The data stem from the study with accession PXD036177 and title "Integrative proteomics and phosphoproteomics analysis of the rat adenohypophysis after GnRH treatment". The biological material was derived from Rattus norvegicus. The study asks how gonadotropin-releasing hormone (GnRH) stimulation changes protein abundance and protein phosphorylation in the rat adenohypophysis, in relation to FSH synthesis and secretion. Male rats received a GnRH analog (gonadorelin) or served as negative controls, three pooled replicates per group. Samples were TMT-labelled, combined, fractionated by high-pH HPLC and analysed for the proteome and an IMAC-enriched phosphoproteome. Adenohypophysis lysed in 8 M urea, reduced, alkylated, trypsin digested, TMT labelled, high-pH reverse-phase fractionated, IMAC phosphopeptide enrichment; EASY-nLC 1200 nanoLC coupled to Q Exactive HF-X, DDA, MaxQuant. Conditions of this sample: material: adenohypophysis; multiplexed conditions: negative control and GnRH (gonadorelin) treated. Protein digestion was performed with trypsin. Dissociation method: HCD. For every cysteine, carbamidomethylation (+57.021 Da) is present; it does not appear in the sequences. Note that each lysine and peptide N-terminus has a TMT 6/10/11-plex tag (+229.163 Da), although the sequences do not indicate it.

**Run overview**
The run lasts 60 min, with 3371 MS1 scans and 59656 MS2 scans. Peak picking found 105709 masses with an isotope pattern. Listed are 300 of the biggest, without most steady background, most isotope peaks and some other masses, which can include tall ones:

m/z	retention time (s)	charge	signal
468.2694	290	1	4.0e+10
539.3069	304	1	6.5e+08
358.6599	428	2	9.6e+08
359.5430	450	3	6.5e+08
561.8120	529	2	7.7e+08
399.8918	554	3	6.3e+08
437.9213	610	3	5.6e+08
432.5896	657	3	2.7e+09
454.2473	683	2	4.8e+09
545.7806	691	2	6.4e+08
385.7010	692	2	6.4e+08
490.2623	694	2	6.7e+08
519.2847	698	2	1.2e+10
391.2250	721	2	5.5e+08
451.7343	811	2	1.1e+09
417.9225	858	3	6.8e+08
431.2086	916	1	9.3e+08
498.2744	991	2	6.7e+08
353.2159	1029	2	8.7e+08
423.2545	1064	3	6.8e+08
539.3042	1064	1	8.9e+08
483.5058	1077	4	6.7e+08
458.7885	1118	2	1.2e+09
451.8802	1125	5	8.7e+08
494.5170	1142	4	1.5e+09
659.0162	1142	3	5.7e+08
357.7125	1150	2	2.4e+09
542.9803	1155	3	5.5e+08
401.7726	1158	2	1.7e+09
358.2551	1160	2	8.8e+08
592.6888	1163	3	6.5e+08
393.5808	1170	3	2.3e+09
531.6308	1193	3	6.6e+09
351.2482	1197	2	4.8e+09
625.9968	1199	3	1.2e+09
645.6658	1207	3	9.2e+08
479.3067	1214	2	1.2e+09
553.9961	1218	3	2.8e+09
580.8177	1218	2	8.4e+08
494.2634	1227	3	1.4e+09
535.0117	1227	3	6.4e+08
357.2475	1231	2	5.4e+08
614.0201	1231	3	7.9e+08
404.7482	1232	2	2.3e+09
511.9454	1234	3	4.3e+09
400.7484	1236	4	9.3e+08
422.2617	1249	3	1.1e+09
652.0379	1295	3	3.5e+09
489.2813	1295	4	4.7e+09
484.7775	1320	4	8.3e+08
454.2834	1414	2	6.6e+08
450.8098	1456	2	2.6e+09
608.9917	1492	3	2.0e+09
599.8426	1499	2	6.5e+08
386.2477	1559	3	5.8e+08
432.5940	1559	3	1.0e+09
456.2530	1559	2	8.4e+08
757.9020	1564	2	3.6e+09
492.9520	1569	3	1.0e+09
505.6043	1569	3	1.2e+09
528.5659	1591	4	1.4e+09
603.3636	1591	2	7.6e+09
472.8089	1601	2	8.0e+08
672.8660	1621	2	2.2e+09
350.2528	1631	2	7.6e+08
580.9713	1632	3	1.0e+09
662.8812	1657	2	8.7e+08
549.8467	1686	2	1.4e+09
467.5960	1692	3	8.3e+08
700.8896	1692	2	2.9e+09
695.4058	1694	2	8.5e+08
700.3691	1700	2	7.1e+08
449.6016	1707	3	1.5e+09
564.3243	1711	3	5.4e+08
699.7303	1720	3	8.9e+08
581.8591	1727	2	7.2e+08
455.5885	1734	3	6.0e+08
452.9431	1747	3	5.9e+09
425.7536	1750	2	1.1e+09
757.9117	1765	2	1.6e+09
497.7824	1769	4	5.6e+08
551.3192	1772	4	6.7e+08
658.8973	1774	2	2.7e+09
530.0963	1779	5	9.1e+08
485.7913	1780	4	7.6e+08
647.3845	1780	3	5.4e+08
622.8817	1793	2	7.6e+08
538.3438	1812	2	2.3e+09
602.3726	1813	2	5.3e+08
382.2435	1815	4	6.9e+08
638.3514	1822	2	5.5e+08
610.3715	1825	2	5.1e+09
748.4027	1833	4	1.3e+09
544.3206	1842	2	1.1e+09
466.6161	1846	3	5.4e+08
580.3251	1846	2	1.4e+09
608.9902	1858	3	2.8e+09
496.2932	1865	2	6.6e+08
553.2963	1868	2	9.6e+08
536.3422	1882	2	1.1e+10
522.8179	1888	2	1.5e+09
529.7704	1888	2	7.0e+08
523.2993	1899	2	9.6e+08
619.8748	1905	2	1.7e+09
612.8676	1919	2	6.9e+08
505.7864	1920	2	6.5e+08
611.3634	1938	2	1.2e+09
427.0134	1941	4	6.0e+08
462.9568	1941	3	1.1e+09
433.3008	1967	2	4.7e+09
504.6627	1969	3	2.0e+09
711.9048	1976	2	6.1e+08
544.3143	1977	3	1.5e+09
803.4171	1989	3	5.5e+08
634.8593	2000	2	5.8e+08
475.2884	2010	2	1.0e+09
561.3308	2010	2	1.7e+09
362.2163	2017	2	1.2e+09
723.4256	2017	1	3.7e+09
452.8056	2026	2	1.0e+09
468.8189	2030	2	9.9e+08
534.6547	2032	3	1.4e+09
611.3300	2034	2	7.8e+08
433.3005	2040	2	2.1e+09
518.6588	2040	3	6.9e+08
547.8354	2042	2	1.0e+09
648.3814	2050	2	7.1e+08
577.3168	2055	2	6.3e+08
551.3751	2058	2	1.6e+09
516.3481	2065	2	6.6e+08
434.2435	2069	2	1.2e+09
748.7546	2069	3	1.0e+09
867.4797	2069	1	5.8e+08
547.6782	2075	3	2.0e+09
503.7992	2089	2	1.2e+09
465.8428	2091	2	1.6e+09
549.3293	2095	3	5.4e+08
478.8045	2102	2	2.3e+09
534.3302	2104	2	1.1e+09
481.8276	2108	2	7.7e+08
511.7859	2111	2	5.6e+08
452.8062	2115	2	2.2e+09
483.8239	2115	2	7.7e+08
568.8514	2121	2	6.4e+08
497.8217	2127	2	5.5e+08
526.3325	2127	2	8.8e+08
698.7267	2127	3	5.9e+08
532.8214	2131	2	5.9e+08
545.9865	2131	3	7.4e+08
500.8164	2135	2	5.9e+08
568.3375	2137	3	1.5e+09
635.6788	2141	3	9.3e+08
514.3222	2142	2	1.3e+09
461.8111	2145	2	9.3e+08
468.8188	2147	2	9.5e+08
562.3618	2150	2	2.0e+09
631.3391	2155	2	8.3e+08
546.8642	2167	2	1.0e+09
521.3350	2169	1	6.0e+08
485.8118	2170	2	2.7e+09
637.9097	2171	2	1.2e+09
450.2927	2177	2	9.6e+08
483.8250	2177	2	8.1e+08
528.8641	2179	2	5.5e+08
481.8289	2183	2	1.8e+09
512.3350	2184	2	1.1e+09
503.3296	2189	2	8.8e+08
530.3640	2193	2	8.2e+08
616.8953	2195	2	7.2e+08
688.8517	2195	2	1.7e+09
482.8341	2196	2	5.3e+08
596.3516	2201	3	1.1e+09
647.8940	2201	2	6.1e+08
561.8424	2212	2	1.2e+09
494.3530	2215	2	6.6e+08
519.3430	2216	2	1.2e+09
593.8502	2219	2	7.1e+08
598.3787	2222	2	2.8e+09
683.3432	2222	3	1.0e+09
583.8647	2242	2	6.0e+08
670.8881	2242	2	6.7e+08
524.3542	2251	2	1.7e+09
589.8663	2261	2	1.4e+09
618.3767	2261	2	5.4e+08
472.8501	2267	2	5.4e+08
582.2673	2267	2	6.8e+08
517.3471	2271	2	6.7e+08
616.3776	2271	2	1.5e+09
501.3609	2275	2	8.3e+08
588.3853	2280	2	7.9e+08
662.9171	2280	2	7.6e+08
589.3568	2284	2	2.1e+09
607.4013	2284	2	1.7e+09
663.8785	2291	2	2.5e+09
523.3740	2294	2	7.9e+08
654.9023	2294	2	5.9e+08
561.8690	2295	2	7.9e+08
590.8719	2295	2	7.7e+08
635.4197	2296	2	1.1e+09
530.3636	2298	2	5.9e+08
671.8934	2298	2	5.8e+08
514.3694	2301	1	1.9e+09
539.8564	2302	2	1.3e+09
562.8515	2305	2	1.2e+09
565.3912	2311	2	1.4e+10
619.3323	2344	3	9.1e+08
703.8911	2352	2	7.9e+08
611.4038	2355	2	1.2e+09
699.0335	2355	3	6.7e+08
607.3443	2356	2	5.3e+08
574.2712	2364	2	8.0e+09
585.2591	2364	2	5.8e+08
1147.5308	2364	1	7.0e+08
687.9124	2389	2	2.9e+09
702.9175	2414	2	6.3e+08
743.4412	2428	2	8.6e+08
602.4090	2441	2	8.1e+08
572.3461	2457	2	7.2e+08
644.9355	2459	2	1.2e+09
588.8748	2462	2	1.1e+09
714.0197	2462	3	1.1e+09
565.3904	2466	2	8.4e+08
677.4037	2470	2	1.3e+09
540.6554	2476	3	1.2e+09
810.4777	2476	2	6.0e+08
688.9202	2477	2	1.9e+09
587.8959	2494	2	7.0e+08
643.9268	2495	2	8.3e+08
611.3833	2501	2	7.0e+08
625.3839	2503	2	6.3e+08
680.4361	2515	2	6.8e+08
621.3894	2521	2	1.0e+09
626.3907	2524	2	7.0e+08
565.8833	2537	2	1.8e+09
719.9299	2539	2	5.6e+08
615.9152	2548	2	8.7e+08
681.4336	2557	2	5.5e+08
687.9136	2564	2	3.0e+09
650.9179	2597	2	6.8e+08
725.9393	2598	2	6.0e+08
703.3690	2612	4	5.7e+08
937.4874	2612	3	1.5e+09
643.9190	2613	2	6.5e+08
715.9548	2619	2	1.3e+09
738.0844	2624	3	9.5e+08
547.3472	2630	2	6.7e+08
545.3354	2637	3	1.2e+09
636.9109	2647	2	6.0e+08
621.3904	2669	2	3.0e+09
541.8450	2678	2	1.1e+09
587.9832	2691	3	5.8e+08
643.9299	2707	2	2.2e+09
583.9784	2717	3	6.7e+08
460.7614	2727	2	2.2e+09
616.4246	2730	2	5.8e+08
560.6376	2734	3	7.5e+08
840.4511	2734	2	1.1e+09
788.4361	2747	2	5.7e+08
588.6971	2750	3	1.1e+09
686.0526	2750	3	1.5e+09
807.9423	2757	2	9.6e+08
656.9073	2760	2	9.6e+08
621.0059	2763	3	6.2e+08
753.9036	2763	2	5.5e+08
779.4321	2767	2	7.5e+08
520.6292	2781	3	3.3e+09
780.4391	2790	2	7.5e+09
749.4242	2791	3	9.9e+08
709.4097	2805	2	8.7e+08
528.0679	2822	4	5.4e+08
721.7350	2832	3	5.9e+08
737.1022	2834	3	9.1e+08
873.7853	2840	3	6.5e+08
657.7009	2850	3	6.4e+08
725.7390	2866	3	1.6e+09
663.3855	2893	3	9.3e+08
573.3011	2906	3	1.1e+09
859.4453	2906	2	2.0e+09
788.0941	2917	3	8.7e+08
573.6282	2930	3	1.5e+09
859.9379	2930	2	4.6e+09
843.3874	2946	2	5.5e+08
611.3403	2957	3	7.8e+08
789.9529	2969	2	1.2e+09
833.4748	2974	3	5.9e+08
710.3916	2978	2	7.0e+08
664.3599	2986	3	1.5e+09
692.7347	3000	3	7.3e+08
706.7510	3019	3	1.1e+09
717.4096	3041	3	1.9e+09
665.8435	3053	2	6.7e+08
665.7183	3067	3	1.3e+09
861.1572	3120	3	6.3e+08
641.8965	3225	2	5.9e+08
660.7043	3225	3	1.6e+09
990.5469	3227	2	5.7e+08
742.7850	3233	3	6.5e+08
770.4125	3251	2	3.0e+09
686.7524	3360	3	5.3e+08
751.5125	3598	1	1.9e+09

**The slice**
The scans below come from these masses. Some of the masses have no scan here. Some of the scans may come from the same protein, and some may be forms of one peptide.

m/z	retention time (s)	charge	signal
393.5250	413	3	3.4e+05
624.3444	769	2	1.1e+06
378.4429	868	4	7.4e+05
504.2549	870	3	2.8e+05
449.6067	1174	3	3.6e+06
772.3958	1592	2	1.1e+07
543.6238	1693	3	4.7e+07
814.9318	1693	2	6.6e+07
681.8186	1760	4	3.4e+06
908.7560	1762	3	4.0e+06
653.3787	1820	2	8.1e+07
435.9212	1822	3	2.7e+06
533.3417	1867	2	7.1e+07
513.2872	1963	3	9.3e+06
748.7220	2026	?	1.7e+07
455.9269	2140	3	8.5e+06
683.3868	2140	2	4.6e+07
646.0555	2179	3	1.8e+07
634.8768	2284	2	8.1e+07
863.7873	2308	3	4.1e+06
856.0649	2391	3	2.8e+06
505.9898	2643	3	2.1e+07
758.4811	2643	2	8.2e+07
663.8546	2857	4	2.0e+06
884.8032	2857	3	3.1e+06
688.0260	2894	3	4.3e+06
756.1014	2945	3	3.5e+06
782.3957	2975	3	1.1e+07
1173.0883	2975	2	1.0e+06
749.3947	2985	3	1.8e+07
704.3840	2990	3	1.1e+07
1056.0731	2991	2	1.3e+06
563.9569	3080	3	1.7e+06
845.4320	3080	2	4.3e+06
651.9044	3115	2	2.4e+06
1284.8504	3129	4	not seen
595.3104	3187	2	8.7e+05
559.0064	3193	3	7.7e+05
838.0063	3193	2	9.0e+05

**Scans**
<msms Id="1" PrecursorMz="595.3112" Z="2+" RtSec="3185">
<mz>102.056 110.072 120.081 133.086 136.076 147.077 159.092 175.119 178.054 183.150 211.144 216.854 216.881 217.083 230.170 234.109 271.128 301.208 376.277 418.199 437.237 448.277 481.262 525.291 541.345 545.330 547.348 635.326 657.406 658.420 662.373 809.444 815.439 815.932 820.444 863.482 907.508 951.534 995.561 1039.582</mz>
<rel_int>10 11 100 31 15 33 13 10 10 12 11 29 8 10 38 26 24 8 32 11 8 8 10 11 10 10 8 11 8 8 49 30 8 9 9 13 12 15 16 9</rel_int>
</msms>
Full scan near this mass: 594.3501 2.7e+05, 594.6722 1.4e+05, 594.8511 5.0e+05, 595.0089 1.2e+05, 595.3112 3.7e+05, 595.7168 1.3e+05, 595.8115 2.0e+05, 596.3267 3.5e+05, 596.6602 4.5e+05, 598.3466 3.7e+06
Proposed peptide: AFVDFFSQ
Confidence: secure
Labelled peaks:
ion	m/z
imm F	120.081
y1	147.077
y2-NH3	217.083
whole tag	230.170
y2	234.109
b1	301.208
b2	448.277
b3	547.348
b4	662.373
b5	809.444

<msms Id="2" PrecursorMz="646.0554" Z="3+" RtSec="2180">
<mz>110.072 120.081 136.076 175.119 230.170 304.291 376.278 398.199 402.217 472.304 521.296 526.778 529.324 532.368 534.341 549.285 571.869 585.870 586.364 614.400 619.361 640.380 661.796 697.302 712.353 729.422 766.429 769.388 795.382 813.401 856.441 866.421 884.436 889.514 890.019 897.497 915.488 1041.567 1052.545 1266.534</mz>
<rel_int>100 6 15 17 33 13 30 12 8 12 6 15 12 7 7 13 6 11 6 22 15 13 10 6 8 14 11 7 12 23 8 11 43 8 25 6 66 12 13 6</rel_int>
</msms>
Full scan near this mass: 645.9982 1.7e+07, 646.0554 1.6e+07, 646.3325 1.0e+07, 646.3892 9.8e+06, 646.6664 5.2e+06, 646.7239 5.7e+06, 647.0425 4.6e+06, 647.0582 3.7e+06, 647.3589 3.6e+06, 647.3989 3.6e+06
Proposed peptide: QKVENLFNEK
Confidence: secure
Labelled peaks:
ion	m/z
imm F	120.081
whole tag	230.170
y1	376.278
b4++	472.304
b5++	529.324
b6++	585.870
y3	619.361
prec-NH3+++	640.380
y4	766.429
Probably co-isolated: GDFYTAHGEDALLAAR [z=3] - y1 175.119, b2 402.217, b3 549.285, y6 614.400, b4 712.353, y7 729.422, b5 813.401, b6 884.436, y9 915.488, y10 1052.545

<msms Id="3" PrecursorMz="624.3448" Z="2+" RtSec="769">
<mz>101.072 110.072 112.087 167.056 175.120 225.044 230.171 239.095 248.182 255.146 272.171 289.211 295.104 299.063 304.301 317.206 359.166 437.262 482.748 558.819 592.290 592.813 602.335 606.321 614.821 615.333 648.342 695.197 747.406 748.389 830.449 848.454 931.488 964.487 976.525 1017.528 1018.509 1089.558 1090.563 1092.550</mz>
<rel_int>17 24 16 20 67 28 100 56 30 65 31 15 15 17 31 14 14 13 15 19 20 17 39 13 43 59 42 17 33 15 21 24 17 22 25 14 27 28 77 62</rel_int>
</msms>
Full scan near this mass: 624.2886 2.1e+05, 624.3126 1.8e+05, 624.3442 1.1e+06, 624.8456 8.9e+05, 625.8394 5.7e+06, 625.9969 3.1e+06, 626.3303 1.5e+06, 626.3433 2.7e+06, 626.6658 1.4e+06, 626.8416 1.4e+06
Proposed peptide: STTEVTQPR
Confidence: secure
Labelled peaks:
ion	m/z
imm Q	101.072
imm R-NH3	112.087
y1	175.120
whole tag	230.171
y2-NH3	255.146
y2	272.171
a1	289.211
b1	317.206
prec-H2O++	615.333
b4	648.342
b5	747.406
y7	830.449
b6	848.454
y8	931.488
b7	976.525

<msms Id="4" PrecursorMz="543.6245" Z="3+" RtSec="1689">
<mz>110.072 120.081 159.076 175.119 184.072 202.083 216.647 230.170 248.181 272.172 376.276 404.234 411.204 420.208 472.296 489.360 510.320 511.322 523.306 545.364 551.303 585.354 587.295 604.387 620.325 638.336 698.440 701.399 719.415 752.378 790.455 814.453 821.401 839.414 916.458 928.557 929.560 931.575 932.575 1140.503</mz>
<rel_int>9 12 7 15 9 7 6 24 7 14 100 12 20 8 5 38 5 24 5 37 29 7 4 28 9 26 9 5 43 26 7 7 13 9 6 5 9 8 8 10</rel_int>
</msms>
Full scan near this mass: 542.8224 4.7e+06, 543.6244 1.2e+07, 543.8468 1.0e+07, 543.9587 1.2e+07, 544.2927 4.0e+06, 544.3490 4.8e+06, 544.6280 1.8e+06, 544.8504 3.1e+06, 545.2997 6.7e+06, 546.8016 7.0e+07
Proposed peptide: SSFSNSADDIK
Confidence: secure
Labelled peaks:
ion	m/z
imm F	120.081
internal-SA	159.076
internal-SN-H2O	184.072
internal-SN	202.083
whole tag	230.170
y1	376.276
b2	404.234
y2	489.360
a3	523.306
b3	551.303
y3	604.387
b4-H2O	620.325
b4	638.336
y4-H2O	701.399
y4	719.415
b5	752.378
y5	790.455
b6-H2O	821.401
b6	839.414
b9	1140.503

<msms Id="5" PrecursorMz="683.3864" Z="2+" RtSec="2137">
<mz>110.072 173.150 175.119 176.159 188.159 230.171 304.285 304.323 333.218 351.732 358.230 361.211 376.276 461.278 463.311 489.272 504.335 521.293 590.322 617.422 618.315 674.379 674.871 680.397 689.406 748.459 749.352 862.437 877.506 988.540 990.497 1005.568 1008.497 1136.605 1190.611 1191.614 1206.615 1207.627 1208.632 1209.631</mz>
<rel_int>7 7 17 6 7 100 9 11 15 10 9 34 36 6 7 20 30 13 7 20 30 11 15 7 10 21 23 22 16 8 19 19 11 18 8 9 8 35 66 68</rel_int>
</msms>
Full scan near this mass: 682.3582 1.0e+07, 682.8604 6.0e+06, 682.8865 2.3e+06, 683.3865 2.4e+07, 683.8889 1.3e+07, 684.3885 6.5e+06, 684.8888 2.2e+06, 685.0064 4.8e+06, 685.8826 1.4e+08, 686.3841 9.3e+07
Proposed peptide: MQEMLQK
Confidence: secure
Labelled peaks:
ion	m/z
whole tag	230.171
a1	333.218
b1	361.211
y1	376.276
a2	461.278
b2	489.272
y2	504.335
a3	590.322
y3	617.422
b3	618.315
prec-H2O++	674.379
prec-NH3++	674.871
y4	748.459
b4	749.352
b5	862.437
y5	877.506
y6-NH3	988.540
b6	990.497
y6	1005.568

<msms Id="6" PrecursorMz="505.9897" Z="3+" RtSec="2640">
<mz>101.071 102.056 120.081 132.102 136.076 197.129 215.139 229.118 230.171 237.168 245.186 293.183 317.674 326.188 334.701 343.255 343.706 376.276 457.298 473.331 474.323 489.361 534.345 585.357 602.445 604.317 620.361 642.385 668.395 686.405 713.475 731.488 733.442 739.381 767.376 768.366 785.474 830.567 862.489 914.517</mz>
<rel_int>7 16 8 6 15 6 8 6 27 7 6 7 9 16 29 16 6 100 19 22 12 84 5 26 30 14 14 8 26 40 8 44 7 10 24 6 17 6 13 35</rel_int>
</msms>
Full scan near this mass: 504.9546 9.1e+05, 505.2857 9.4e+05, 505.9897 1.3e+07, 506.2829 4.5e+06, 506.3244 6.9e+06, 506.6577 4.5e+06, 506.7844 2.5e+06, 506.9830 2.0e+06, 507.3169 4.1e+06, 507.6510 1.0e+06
Proposed peptide: INQTVEILK
Confidence: secure
Labelled peaks:
ion	m/z
imm Q	101.071
imm E	102.056
internal-VE	229.118
whole tag	230.171
y2++	245.186
b1	343.255
y1	376.276
b2	457.298
y2	489.361
b3	585.357
y3	602.445
b4-H2O	668.395
b4	686.405
y4-H2O	713.475
y4	731.488
b5	785.474
b6	914.517

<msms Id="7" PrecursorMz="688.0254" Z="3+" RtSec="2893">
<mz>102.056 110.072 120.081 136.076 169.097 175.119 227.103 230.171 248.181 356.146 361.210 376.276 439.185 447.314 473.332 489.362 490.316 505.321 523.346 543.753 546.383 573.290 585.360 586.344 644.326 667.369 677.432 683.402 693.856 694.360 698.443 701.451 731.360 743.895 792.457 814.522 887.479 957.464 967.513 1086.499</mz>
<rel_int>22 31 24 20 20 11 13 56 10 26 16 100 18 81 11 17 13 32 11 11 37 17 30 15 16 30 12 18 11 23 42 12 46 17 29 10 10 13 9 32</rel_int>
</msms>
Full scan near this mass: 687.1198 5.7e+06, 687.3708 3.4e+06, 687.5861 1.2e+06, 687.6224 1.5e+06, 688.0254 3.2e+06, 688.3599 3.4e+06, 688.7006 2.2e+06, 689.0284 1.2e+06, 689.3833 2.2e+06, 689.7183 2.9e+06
Proposed peptide: MPN[+0.9840]ASPEELADMVAK
Confidence: secure
Labelled peaks:
ion	m/z
imm E	102.056
internal-PE	227.103
whole tag	230.171
internal-PEE	356.146
b1	361.210
y1	376.276
y2	447.314
y3	546.383
b3	573.290
b4	644.326
y4	677.432
b5	731.360
y5	792.457
b7	957.464
b8	1086.499

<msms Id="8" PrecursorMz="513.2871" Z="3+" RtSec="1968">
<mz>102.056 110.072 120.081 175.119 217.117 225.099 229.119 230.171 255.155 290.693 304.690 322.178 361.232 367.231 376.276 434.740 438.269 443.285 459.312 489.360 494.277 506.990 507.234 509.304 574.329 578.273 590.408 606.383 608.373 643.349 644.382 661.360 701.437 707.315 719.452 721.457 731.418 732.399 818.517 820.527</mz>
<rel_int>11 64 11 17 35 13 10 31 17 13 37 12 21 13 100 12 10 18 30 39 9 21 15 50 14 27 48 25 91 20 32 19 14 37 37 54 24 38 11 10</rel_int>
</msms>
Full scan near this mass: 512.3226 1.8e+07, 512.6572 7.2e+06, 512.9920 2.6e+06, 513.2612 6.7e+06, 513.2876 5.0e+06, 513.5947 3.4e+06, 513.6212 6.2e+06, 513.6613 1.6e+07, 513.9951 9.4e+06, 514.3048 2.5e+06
Proposed peptide: LSVN[+0.9840]SHFM[+15.9949]K
Confidence: probable
Labelled peaks:
ion	m/z
imm H	110.072
imm F	120.081
whole tag	230.171
y1	376.276
b6++	434.740
y2-CH4SO	459.312
y3-CH4SO	606.383
b4	644.382
b5	731.418

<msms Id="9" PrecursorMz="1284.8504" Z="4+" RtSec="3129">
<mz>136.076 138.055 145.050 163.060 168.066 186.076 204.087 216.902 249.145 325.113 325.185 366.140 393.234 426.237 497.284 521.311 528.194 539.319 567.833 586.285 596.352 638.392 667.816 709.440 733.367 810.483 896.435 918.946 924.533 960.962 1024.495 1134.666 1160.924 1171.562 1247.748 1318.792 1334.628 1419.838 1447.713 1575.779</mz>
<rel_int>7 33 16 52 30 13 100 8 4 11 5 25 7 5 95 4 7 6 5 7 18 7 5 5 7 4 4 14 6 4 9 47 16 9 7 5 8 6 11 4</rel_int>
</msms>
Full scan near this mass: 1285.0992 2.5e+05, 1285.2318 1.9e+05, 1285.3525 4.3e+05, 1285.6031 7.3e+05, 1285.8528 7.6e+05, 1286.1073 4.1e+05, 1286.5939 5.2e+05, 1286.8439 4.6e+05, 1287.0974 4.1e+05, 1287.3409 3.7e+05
Proposed peptide: unassigned

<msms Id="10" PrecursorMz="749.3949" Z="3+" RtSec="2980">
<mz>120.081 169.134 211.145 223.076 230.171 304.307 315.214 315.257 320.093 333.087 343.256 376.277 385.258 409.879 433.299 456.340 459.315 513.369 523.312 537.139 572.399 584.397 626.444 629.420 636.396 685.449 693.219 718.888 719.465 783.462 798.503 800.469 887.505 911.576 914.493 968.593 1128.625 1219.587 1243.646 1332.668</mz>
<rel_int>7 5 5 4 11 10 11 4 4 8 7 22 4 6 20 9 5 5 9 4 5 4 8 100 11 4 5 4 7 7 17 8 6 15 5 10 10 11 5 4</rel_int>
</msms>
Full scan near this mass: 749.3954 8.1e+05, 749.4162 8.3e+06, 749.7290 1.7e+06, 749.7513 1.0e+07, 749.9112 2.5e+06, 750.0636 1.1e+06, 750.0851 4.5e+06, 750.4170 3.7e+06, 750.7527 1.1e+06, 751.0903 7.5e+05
Proposed peptide: IIGATDSCGDLMFLM[+15.9949]K
Confidence: secure
Labelled peaks:
ion	m/z
imm F	120.081
whole tag	230.171
a1	315.257
internal-CGD	333.087
b1	343.256
y1	376.277
b2	456.340
y2-CH4SO	459.315
y2	523.312
y3-CH4SO	572.399
b4	584.397
y3	636.396
b5	685.449
y4-CH4SO	719.465
y4	783.462
b6	800.469
b7	887.505
b10	1219.587
b11	1332.668

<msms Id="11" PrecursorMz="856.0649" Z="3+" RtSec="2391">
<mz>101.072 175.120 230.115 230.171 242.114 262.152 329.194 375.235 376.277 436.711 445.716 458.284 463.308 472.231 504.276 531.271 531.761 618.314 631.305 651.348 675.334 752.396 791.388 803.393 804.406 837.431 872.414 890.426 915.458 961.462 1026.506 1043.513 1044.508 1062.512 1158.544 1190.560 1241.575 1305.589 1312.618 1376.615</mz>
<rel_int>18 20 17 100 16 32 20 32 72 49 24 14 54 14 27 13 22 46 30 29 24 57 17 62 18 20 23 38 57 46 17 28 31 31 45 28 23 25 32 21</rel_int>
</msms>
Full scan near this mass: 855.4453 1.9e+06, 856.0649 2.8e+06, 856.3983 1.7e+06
Proposed peptide: DLCGQSATQAM[+15.9949]DQYTFELSR
Confidence: secure
Labelled peaks:
ion	m/z
imm Q	101.072
y1	175.120
internal-TQ	230.115
whole tag	230.171
y2	262.152
y3	375.235
b2	458.284
y4	504.276
b3	618.314
y5	651.348
b4	675.334
y6	752.396
b5	803.393
b6-H2O	872.414
b6	890.426
y7	915.458
b7	961.462
y8	1043.513
b8-H2O	1044.508
b8	1062.512
y9	1158.544
b9	1190.560
y10-CH4SO	1241.575
y10	1305.589
y11-CH4SO	1312.618
y11	1376.615

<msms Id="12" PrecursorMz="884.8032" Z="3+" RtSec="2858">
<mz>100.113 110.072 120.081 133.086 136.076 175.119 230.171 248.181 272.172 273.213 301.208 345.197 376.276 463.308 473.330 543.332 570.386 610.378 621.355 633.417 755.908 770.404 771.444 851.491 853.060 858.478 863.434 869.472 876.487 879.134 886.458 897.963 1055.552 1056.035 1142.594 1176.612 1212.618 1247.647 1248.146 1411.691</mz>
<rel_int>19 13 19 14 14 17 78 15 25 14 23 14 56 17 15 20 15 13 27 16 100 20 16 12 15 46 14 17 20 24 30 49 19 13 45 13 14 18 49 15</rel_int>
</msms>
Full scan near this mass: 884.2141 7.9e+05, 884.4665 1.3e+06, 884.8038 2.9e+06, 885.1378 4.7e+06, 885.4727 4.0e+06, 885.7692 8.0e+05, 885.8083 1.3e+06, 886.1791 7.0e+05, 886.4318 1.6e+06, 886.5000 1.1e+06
Proposed peptide: ALESLDNLRPGDCIVCFSK
Confidence: secure
Labelled peaks:
ion	m/z
imm F	120.081
whole tag	230.171
a1	273.213
b1	301.208
y1	376.276
y2	463.308
b3	543.332
y3	610.378
b9++	621.355
b12++	755.908
y4	770.404
b6	858.478
y5	869.472
prec-NH3+++	879.134
y13++	897.963
y7	1142.594
y18++	1176.612
y10	1411.691

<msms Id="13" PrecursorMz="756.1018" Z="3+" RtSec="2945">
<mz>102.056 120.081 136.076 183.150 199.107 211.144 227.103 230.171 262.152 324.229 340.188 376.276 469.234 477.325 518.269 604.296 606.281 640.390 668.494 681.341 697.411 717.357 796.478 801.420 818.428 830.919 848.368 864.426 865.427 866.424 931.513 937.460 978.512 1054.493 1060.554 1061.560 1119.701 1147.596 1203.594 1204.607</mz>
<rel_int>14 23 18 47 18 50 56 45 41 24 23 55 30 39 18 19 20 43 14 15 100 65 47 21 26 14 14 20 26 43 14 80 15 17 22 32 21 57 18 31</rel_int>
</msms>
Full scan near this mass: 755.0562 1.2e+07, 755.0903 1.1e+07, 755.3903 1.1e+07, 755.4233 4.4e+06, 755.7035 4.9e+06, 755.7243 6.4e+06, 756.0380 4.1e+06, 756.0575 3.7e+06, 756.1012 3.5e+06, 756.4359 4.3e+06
Proposed peptide: SSNYGQAPLPLLVGYTK
Confidence: secure
Labelled peaks:
ion	m/z
imm Y	136.076
internal-PL-CO	183.150
internal-PL	211.144
whole tag	230.171
internal-LPL	324.229
y1	376.276
y2	477.325
y3	640.390
b4	681.341
y4	697.411
y5	796.478
b6	866.424
b7	937.460
y8	1119.701
b9	1147.596

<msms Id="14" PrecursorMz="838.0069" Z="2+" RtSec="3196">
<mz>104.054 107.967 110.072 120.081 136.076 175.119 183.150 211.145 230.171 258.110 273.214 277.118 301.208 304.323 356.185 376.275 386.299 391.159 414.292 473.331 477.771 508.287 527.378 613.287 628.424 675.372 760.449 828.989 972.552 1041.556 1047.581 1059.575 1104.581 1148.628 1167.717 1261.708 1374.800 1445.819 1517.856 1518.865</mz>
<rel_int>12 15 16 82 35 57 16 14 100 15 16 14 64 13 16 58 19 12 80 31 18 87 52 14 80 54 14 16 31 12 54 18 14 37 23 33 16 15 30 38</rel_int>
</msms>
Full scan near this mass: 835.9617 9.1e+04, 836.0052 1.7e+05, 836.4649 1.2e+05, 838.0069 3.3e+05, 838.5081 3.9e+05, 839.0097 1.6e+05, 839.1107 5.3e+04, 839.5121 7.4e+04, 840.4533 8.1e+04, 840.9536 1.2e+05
Proposed peptide: AILTPILTDFSVR
Confidence: secure
Labelled peaks:
ion	m/z
imm F	120.081
y1	175.119
internal-PI-CO	183.150
internal-PI	211.145
whole tag	230.171
a1	273.214
b1	301.208
a2	386.299
b2	414.292
y4	508.287
b3	527.378
b4	628.424
prec-H2O++	828.989
y9	1047.581
y10	1148.628
b9	1167.717
y11	1261.708
y12	1374.800

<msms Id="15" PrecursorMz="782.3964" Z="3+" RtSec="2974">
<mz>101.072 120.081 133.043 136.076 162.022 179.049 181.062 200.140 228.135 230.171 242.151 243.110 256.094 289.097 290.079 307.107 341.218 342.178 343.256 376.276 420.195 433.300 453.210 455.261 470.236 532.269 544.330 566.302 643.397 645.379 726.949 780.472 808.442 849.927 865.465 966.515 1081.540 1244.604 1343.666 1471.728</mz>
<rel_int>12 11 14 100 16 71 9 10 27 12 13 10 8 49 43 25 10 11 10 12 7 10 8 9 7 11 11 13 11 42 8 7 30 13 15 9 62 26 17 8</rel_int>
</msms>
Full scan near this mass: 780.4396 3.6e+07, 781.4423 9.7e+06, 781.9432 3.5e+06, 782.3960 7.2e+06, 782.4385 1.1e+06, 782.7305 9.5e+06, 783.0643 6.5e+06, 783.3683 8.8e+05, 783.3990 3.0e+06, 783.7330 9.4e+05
Proposed peptide: ISNTYGTDYVQNLNLLQC
Confidence: secure
Labelled peaks:
ion	m/z
imm Q	101.072
imm C(cam)	133.043
imm Y	136.076
y1	179.049
internal-VQ-CO	200.140
internal-VQ	228.135
whole tag	230.171
internal-LQ	242.151
internal-QN	243.110
y2-H2O	289.097
y2-NH3	290.079
y2	307.107
internal-LNL	341.218
internal-VQN	342.178
b1	343.256
y3	420.195
internal-VQNL	455.261
internal-QNLN	470.236
b3	544.330
b4	645.379
b5	808.442
b6	865.465
b7	966.515
b8	1081.540
b9	1244.604
b10	1343.666
b11	1471.728

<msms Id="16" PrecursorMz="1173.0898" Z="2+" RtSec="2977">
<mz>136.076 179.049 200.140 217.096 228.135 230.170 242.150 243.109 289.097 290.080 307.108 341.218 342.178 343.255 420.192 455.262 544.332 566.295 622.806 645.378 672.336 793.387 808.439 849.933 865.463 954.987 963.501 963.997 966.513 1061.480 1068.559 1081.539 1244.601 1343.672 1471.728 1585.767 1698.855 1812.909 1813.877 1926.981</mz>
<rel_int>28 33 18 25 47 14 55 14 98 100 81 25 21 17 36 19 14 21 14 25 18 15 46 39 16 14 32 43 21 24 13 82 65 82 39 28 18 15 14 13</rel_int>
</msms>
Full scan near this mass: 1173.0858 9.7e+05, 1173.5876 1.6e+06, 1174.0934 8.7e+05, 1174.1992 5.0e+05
Same neutral mass as scan 15, at another charge and at about the same time. Shared peaks include that scan's b7, b8, b9, b10, b11, y1, y2 and y3.
Proposed peptide: ISNTYGTDYVQNLNLLQC
Confidence: secure
Labelled peaks:
ion	m/z
imm Y	136.076
y1	179.049
internal-VQ-CO	200.140
internal-VQ	228.135
whole tag	230.170
internal-LQ	242.150
internal-QN	243.109
y2-H2O	289.097
y2-NH3	290.080
y2	307.108
internal-LNL	341.218
internal-VQN	342.178
b1	343.255
y3	420.192
internal-VQNL	455.262
b3	544.332
b4	645.378
b5	808.439
b6	865.463
b7	966.513
b8	1081.539
b9	1244.601
b10	1343.672
b11	1471.728
b12	1585.767
b13	1698.855
b14	1812.909

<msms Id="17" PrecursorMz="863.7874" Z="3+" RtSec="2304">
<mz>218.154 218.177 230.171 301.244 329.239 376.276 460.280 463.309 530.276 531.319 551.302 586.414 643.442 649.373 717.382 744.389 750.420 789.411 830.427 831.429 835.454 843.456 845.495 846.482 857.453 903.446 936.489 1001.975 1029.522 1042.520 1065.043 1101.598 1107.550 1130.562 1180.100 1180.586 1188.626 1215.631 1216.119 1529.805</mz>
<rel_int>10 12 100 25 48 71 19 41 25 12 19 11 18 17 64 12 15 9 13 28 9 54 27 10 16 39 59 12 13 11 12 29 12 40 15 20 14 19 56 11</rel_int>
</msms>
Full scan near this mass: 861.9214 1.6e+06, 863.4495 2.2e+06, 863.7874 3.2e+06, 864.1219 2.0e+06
Proposed peptide: VMAADADRPMLSPGGSCGPIK as its M+1 isotope
Confidence: secure
Labelled peaks:
ion	m/z
whole tag	230.171
a1	301.244
b1	329.239
y1	376.276
b2	460.280
b8++	530.276
b3	531.319
y9++	551.302
y3	586.414
y4	643.442
b5	717.382
b12++	744.389
y14++	843.456
prec-H2O+++	857.453
b7	903.446
y16++	936.489
b18++	1001.975
y18++	1029.522
b8-NH3	1042.520
y19++	1065.043
y9	1101.598
y20++	1130.562
y10	1188.626
y13	1529.805

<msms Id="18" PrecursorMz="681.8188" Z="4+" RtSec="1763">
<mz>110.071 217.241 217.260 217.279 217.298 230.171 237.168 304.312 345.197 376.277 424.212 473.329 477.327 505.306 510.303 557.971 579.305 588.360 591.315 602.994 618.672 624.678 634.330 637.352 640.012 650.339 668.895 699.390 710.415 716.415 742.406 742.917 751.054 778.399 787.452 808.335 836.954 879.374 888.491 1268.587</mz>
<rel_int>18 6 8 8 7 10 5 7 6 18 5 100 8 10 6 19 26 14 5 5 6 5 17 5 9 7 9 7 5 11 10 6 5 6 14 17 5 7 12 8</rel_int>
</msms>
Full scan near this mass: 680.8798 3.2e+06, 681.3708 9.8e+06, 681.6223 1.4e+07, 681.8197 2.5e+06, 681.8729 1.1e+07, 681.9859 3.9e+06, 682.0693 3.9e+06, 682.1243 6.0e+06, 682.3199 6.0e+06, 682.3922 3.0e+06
Proposed peptide: SCESDAPFPVHPGTSECCTK
Confidence: probable
Labelled peaks:
ion	m/z
imm H	110.071
whole tag	230.171
y1	376.277
y2	477.327
y3	637.352
b5	808.335
b6	879.374
y9	1268.587

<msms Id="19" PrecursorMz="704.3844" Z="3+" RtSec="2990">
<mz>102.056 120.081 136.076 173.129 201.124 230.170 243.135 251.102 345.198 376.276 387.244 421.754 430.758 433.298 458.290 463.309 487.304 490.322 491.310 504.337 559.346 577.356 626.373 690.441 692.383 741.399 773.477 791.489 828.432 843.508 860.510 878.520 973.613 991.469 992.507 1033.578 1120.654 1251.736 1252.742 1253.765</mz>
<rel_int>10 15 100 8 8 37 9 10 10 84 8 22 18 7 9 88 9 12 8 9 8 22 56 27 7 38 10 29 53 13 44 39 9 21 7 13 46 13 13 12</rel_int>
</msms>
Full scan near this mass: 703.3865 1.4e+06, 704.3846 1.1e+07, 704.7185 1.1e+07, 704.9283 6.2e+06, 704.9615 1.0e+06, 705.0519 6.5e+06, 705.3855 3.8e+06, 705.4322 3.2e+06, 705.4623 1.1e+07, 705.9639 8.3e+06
Proposed peptide: FISLTSLEYSDYSK
Confidence: secure
Labelled peaks:
ion	m/z
imm E	102.056
imm F	120.081
imm Y	136.076
internal-IS-CO	173.129
internal-IS	201.124
whole tag	230.170
internal-LE	243.135
internal-YS	251.102
y1	376.276
y2	463.309
b2	490.322
b3-H2O	559.346
b3	577.356
y3	626.373
b4	690.441
y4	741.399
b5-H2O	773.477
b5	791.489
y5	828.432
b6-H2O	860.510
b6	878.520
b8	1120.654

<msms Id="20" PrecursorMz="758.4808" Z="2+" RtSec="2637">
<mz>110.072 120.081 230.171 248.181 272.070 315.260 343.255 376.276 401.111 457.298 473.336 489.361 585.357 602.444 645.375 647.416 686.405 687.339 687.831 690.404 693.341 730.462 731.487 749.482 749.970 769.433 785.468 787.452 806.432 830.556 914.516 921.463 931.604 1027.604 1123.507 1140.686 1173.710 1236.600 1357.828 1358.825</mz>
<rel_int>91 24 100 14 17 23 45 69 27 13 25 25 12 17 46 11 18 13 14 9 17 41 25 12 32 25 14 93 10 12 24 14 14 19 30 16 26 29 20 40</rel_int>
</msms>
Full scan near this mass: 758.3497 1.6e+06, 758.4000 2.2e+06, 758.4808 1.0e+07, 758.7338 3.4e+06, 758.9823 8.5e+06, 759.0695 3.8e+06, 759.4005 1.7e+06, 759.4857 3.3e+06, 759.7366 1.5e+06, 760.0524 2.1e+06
The same neutral mass as scan 6, in a different charge state and at about the same time. The peaks in common include scan 6's b3, b4, b5, b6, y1, y2, y3 and y4.
Proposed peptide: INQTVEILK
Confidence: secure
Labelled peaks:
ion	m/z
whole tag	230.171
a1	315.260
b1	343.255
y1	376.276
b2	457.298
y2	489.361
b3	585.357
y3	602.444
b4	686.405
y4	731.487
prec-H2O++	749.482
prec-NH3++	749.970
b5	785.468
y5	830.556
b6	914.516
y6	931.604
b7	1027.604
b8	1140.686
y8	1173.710

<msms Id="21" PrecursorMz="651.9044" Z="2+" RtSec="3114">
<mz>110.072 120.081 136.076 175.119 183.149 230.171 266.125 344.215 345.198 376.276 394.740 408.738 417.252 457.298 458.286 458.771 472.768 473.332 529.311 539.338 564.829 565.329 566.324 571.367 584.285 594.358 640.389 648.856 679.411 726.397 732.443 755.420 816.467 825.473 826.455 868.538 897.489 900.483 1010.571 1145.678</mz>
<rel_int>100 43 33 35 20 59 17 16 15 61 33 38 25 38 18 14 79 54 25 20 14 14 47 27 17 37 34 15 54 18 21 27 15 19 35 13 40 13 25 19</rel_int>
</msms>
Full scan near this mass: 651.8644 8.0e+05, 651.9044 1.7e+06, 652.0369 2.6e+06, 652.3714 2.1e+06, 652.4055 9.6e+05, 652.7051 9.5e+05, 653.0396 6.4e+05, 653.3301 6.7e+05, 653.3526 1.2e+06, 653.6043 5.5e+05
Proposed peptide: DLLPSLFLR
Confidence: uncertain
Labelled peaks:
ion	m/z
imm F	120.081
y1	175.119
whole tag	230.171
b1	345.198
b2	458.286
b3	571.367
y6	732.443
b6	868.538
Probably co-isolated: AQHLHQLAADTYK [z=3] - y1 376.276, y2 539.338, b3 566.324, y3 640.389, b4 679.411, y4 755.420, b5 816.467, y5 826.455, y6 897.489, y7 1010.571

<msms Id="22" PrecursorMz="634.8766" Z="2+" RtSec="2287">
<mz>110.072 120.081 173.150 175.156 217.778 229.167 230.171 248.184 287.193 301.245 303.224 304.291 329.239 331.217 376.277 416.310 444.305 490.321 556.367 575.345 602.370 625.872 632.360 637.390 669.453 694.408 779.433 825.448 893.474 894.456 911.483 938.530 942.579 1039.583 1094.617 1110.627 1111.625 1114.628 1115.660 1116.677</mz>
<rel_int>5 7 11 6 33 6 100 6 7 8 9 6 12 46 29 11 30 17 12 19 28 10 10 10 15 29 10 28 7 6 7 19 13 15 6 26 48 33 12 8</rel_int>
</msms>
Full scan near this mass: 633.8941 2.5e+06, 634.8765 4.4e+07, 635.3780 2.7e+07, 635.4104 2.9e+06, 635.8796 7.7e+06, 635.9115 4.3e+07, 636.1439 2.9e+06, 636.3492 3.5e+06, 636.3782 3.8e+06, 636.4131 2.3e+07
Proposed peptide: TIMGFNK
Confidence: secure
Labelled peaks:
ion	m/z
imm F	120.081
whole tag	230.171
a1	303.224
b1	331.217
y1	376.277
a2	416.310
b2	444.305
y2	490.321
b3	575.345
prec-H2O++	625.872
b4	632.360
y3	637.390
y4	694.408
b5	779.433
y5	825.448
b6	893.474
y6	938.530

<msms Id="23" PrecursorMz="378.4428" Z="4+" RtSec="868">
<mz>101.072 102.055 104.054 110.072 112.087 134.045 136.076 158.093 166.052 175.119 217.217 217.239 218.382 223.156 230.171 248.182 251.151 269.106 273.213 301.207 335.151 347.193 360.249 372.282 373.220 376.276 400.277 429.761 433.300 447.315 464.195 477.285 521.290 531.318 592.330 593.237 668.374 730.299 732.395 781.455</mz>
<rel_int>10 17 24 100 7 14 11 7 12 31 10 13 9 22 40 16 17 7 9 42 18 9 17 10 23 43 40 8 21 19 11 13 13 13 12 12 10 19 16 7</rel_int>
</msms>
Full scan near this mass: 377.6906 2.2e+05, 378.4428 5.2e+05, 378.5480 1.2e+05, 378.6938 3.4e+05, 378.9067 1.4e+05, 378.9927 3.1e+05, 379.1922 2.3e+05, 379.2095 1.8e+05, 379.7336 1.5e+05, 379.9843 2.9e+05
Proposed peptide: AVMHIHEECR
Confidence: secure
Labelled peaks:
ion	m/z
imm E	102.055
imm M	104.054
imm H	110.072
imm R-NH3	112.087
y1-NH3	158.093
y1	175.119
internal-HI-CO	223.156
whole tag	230.171
internal-HI	251.151
internal-MH	269.106
a1	273.213
b1	301.207
y2	335.151
a2	372.282
b2	400.277
y3	464.195
b3	531.318
y4	593.237
b4	668.374
y5	730.299
b5	781.455

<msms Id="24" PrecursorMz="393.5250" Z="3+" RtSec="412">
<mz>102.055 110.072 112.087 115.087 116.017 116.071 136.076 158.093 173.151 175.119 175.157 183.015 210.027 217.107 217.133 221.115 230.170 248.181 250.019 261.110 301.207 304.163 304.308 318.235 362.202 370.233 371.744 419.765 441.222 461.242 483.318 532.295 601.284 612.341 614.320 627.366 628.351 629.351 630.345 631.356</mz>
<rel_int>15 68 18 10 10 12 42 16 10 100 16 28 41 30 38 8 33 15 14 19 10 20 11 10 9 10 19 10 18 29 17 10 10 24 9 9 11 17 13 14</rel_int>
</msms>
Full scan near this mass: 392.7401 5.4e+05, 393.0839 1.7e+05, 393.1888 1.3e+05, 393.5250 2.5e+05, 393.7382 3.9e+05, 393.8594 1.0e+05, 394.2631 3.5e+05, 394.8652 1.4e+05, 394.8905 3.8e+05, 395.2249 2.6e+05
Proposed peptide: ACYNHER
Confidence: secure
Labelled peaks:
ion	m/z
imm E	102.055
imm H	110.072
imm R-NH3	112.087
imm Y	136.076
y1-NH3	158.093
y1	175.119
y3++	221.115
whole tag	230.170
b1	301.207
y2	304.163
y3	441.222
b2	461.242

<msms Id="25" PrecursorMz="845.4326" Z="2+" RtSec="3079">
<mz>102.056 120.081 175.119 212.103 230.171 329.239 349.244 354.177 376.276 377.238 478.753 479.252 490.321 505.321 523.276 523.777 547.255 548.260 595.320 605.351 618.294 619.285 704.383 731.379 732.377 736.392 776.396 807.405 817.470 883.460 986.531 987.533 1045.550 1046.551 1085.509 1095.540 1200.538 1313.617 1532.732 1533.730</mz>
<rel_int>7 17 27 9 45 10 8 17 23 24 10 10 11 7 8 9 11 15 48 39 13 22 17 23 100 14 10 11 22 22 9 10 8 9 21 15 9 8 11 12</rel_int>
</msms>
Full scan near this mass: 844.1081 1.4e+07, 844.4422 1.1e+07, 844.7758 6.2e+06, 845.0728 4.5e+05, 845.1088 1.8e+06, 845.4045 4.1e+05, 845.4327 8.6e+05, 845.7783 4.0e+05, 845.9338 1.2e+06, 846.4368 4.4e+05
Proposed peptide: FIDMFPDSSFVR
Confidence: secure
Labelled peaks:
ion	m/z
imm F	120.081
y1	175.119
whole tag	230.171
a1	349.244
b1	377.238
b2	490.321
y5	595.320
b3	605.351
b4	736.392
y7	807.405
b5	883.460
y9	1085.509
b7	1095.540
y10	1200.538
y11	1313.617

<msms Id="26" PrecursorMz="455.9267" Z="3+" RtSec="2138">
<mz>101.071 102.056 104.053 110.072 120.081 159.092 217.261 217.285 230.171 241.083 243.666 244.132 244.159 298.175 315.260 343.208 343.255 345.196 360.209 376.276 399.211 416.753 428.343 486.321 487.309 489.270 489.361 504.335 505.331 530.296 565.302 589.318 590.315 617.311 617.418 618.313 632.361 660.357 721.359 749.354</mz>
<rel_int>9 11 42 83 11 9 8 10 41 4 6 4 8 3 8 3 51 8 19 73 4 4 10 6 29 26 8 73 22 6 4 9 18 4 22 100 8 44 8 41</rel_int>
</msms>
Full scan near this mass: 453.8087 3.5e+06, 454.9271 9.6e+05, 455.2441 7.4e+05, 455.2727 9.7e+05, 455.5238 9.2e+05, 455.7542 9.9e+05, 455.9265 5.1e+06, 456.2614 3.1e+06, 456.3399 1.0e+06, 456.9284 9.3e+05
The same neutral mass as scan 5, in a different charge state and at about the same time. Shared peaks include that scan's b2, b3, b4, y1, y2 and y3.
Proposed peptide: MQEMLQK
Confidence: secure
Labelled peaks:
ion	m/z
imm Q	101.071
imm E	102.056
imm M	104.053
whole tag	230.171
y2-NH3++	244.159
y1	376.276
y2-H2O	486.321
y2-NH3	487.309
b2	489.270
y2	504.335
a3	590.315
y3	617.418
b3	618.313
a4	721.359
b4	749.354

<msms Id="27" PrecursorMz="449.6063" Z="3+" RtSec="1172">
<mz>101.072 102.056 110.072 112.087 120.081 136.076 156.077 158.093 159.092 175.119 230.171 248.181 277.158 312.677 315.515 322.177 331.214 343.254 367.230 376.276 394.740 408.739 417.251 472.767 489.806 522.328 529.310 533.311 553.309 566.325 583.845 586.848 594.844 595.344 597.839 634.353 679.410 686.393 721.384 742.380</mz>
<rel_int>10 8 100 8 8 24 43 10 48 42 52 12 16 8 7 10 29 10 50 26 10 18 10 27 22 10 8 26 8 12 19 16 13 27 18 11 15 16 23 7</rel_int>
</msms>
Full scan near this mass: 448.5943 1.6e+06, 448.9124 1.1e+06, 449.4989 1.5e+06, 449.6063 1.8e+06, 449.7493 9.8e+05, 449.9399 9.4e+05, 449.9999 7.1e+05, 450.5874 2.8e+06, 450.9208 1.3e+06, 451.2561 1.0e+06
Proposed peptide: LVEDKER
Confidence: probable
Labelled peaks:
ion	m/z
imm E	102.056
imm R-NH3	112.087
y1-NH3	158.093
y1	175.119
whole tag	230.171
y3++	331.214
b1	343.254
b5++	522.328
b6++	586.848
b4	686.393

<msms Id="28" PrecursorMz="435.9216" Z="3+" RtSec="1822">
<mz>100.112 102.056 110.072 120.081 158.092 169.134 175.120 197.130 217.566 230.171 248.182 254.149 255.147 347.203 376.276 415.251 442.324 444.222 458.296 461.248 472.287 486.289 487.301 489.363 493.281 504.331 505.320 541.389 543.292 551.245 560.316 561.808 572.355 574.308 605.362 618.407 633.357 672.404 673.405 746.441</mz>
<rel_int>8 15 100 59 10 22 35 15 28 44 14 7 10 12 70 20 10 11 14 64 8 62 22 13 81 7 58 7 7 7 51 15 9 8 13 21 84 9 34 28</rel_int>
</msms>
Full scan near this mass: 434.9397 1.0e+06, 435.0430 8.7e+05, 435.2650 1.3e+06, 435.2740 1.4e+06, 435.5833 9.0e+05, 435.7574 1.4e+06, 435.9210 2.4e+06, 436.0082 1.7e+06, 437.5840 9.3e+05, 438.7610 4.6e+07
Proposed peptide: QGAFLVNTAR
Confidence: secure
Labelled peaks:
ion	m/z
imm F	120.081
y1-NH3	158.092
y1	175.120
whole tag	230.171
y3	347.203
b2	415.251
y4-NH3	444.222
a3	458.296
y4	461.248
b3	486.289
y5-NH3	543.292
y5	560.316
a4	605.362
b4	633.357
y6	673.405
b5	746.441

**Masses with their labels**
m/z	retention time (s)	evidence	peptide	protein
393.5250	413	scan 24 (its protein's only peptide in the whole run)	ACYNHER	Zfp763 (rests on one peptide)
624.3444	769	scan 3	STTEVTQPR	Gtf2i
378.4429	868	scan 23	AVMHIHEECR	Vps13b
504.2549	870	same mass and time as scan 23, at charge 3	AVMHIHEECR	Vps13b
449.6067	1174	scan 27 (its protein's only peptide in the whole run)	LVEDKER	Bcap29 (rests on one peptide)
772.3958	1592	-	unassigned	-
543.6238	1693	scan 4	SSFSNSADDIK	Cbx5
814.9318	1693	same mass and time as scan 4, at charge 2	SSFSNSADDIK	Cbx5
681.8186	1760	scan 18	SCESDAPFPVHPGTSECCTK	Gc
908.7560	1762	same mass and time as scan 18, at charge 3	SCESDAPFPVHPGTSECCTK	Gc
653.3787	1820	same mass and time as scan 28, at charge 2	QGAFLVNTAR	Ctbp1
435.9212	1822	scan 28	QGAFLVNTAR	Ctbp1
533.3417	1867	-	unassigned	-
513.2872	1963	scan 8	LSVN[+0.9840]SHFM[+15.9949]K	Ndufab1
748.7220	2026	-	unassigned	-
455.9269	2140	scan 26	MQEMLQK	Septin5
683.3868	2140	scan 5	MQEMLQK	Septin5
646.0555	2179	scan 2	QKVENLFNEK	Gtf2i
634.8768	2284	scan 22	TIMGFNK	Hsd17b12
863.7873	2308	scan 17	VMAADADRPMLSPGGSCGPIK as its M+1 isotope	Gtf2i
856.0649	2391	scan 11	DLCGQSATQAM[+15.9949]DQYTFELSR	Gc
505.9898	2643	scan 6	INQTVEILK	Septin5
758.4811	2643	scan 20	INQTVEILK	Septin5
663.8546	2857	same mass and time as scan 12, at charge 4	ALESLDNLRPGDCIVCFSK	Supv3l1
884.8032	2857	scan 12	ALESLDNLRPGDCIVCFSK	Supv3l1
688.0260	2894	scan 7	MPN[+0.9840]ASPEELADMVAK	Gc
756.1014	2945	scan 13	SSNYGQAPLPLLVGYTK	Gc
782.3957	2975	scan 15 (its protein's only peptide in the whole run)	ISNTYGTDYVQNLNLLQC	Mt-nd4l (rests on one peptide)
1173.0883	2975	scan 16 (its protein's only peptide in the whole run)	ISNTYGTDYVQNLNLLQC	Mt-nd4l (rests on one peptide)
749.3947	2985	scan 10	IIGATDSCGDLMFLM[+15.9949]K	Cbx5
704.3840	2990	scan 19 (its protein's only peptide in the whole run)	FISLTSLEYSDYSK	Eif2b1 (rests on one peptide)
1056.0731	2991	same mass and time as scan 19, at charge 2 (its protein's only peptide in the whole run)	FISLTSLEYSDYSK	Eif2b1 (rests on one peptide)
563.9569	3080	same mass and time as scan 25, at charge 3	FIDMFPDSSFVR	Supv3l1
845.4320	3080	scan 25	FIDMFPDSSFVR	Supv3l1
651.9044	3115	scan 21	DLLPSLFLR (uncertain)	Vps13b, if the peptide is right
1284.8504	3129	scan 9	unassigned	-
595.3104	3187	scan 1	AFVDFFSQ	Hsd17b12
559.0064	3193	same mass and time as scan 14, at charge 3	AILTPILTDFSVR	Vps13b
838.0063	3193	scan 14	AILTPILTDFSVR	Vps13b

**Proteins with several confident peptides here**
- Scans 1 and 22: 2 peptides of Very-long-chain 3-oxoacyl-CoA reductase (Hsd17b12, Q6P7R8). These scans cover residues 207-214 and 293-299 of its 312 residues.
- Scans 2, 3 and 17: 3 peptides of General transcription factor II-I (Gtf2i, Q5U2Y1). These scans cover residues 199-219, 528-536 and 716-725 of its 979 residues.
- Scans 4 and 10: 2 peptides of Cbx5 protein (Cbx5, B2RYU7). These scans cover residues 92-102 and 126-141 of its 191 residues.
- Scans 5, 6, 20 and 26: 2 peptides of Septin-5 (Septin5, Q9JJM9). These scans cover residues 82-90 and 355-361 of its 369 residues.
- Scans 7, 11, 13 and 18: 4 peptides of Vitamin D-binding protein (Gc, P04276). These scans cover residues 95-114, 164-180, 333-352 and 430-444 of its 476 residues.
- Scans 12 and 25: 2 peptides of ATP-dependent RNA helicase SUPV3L1, mitochondrial (Supv3l1, Q5EBA1). These scans cover residues 357-375 and 645-656 of its 776 residues.
- Scans 14 and 23: 2 peptides of Vacuolar protein sorting 13 homolog B (Vps13b, A0A8I5Y7Q0). These scans cover residues 1046-1055 and 1667-1679 of its 4004 residues. Scan 21 may belong here too.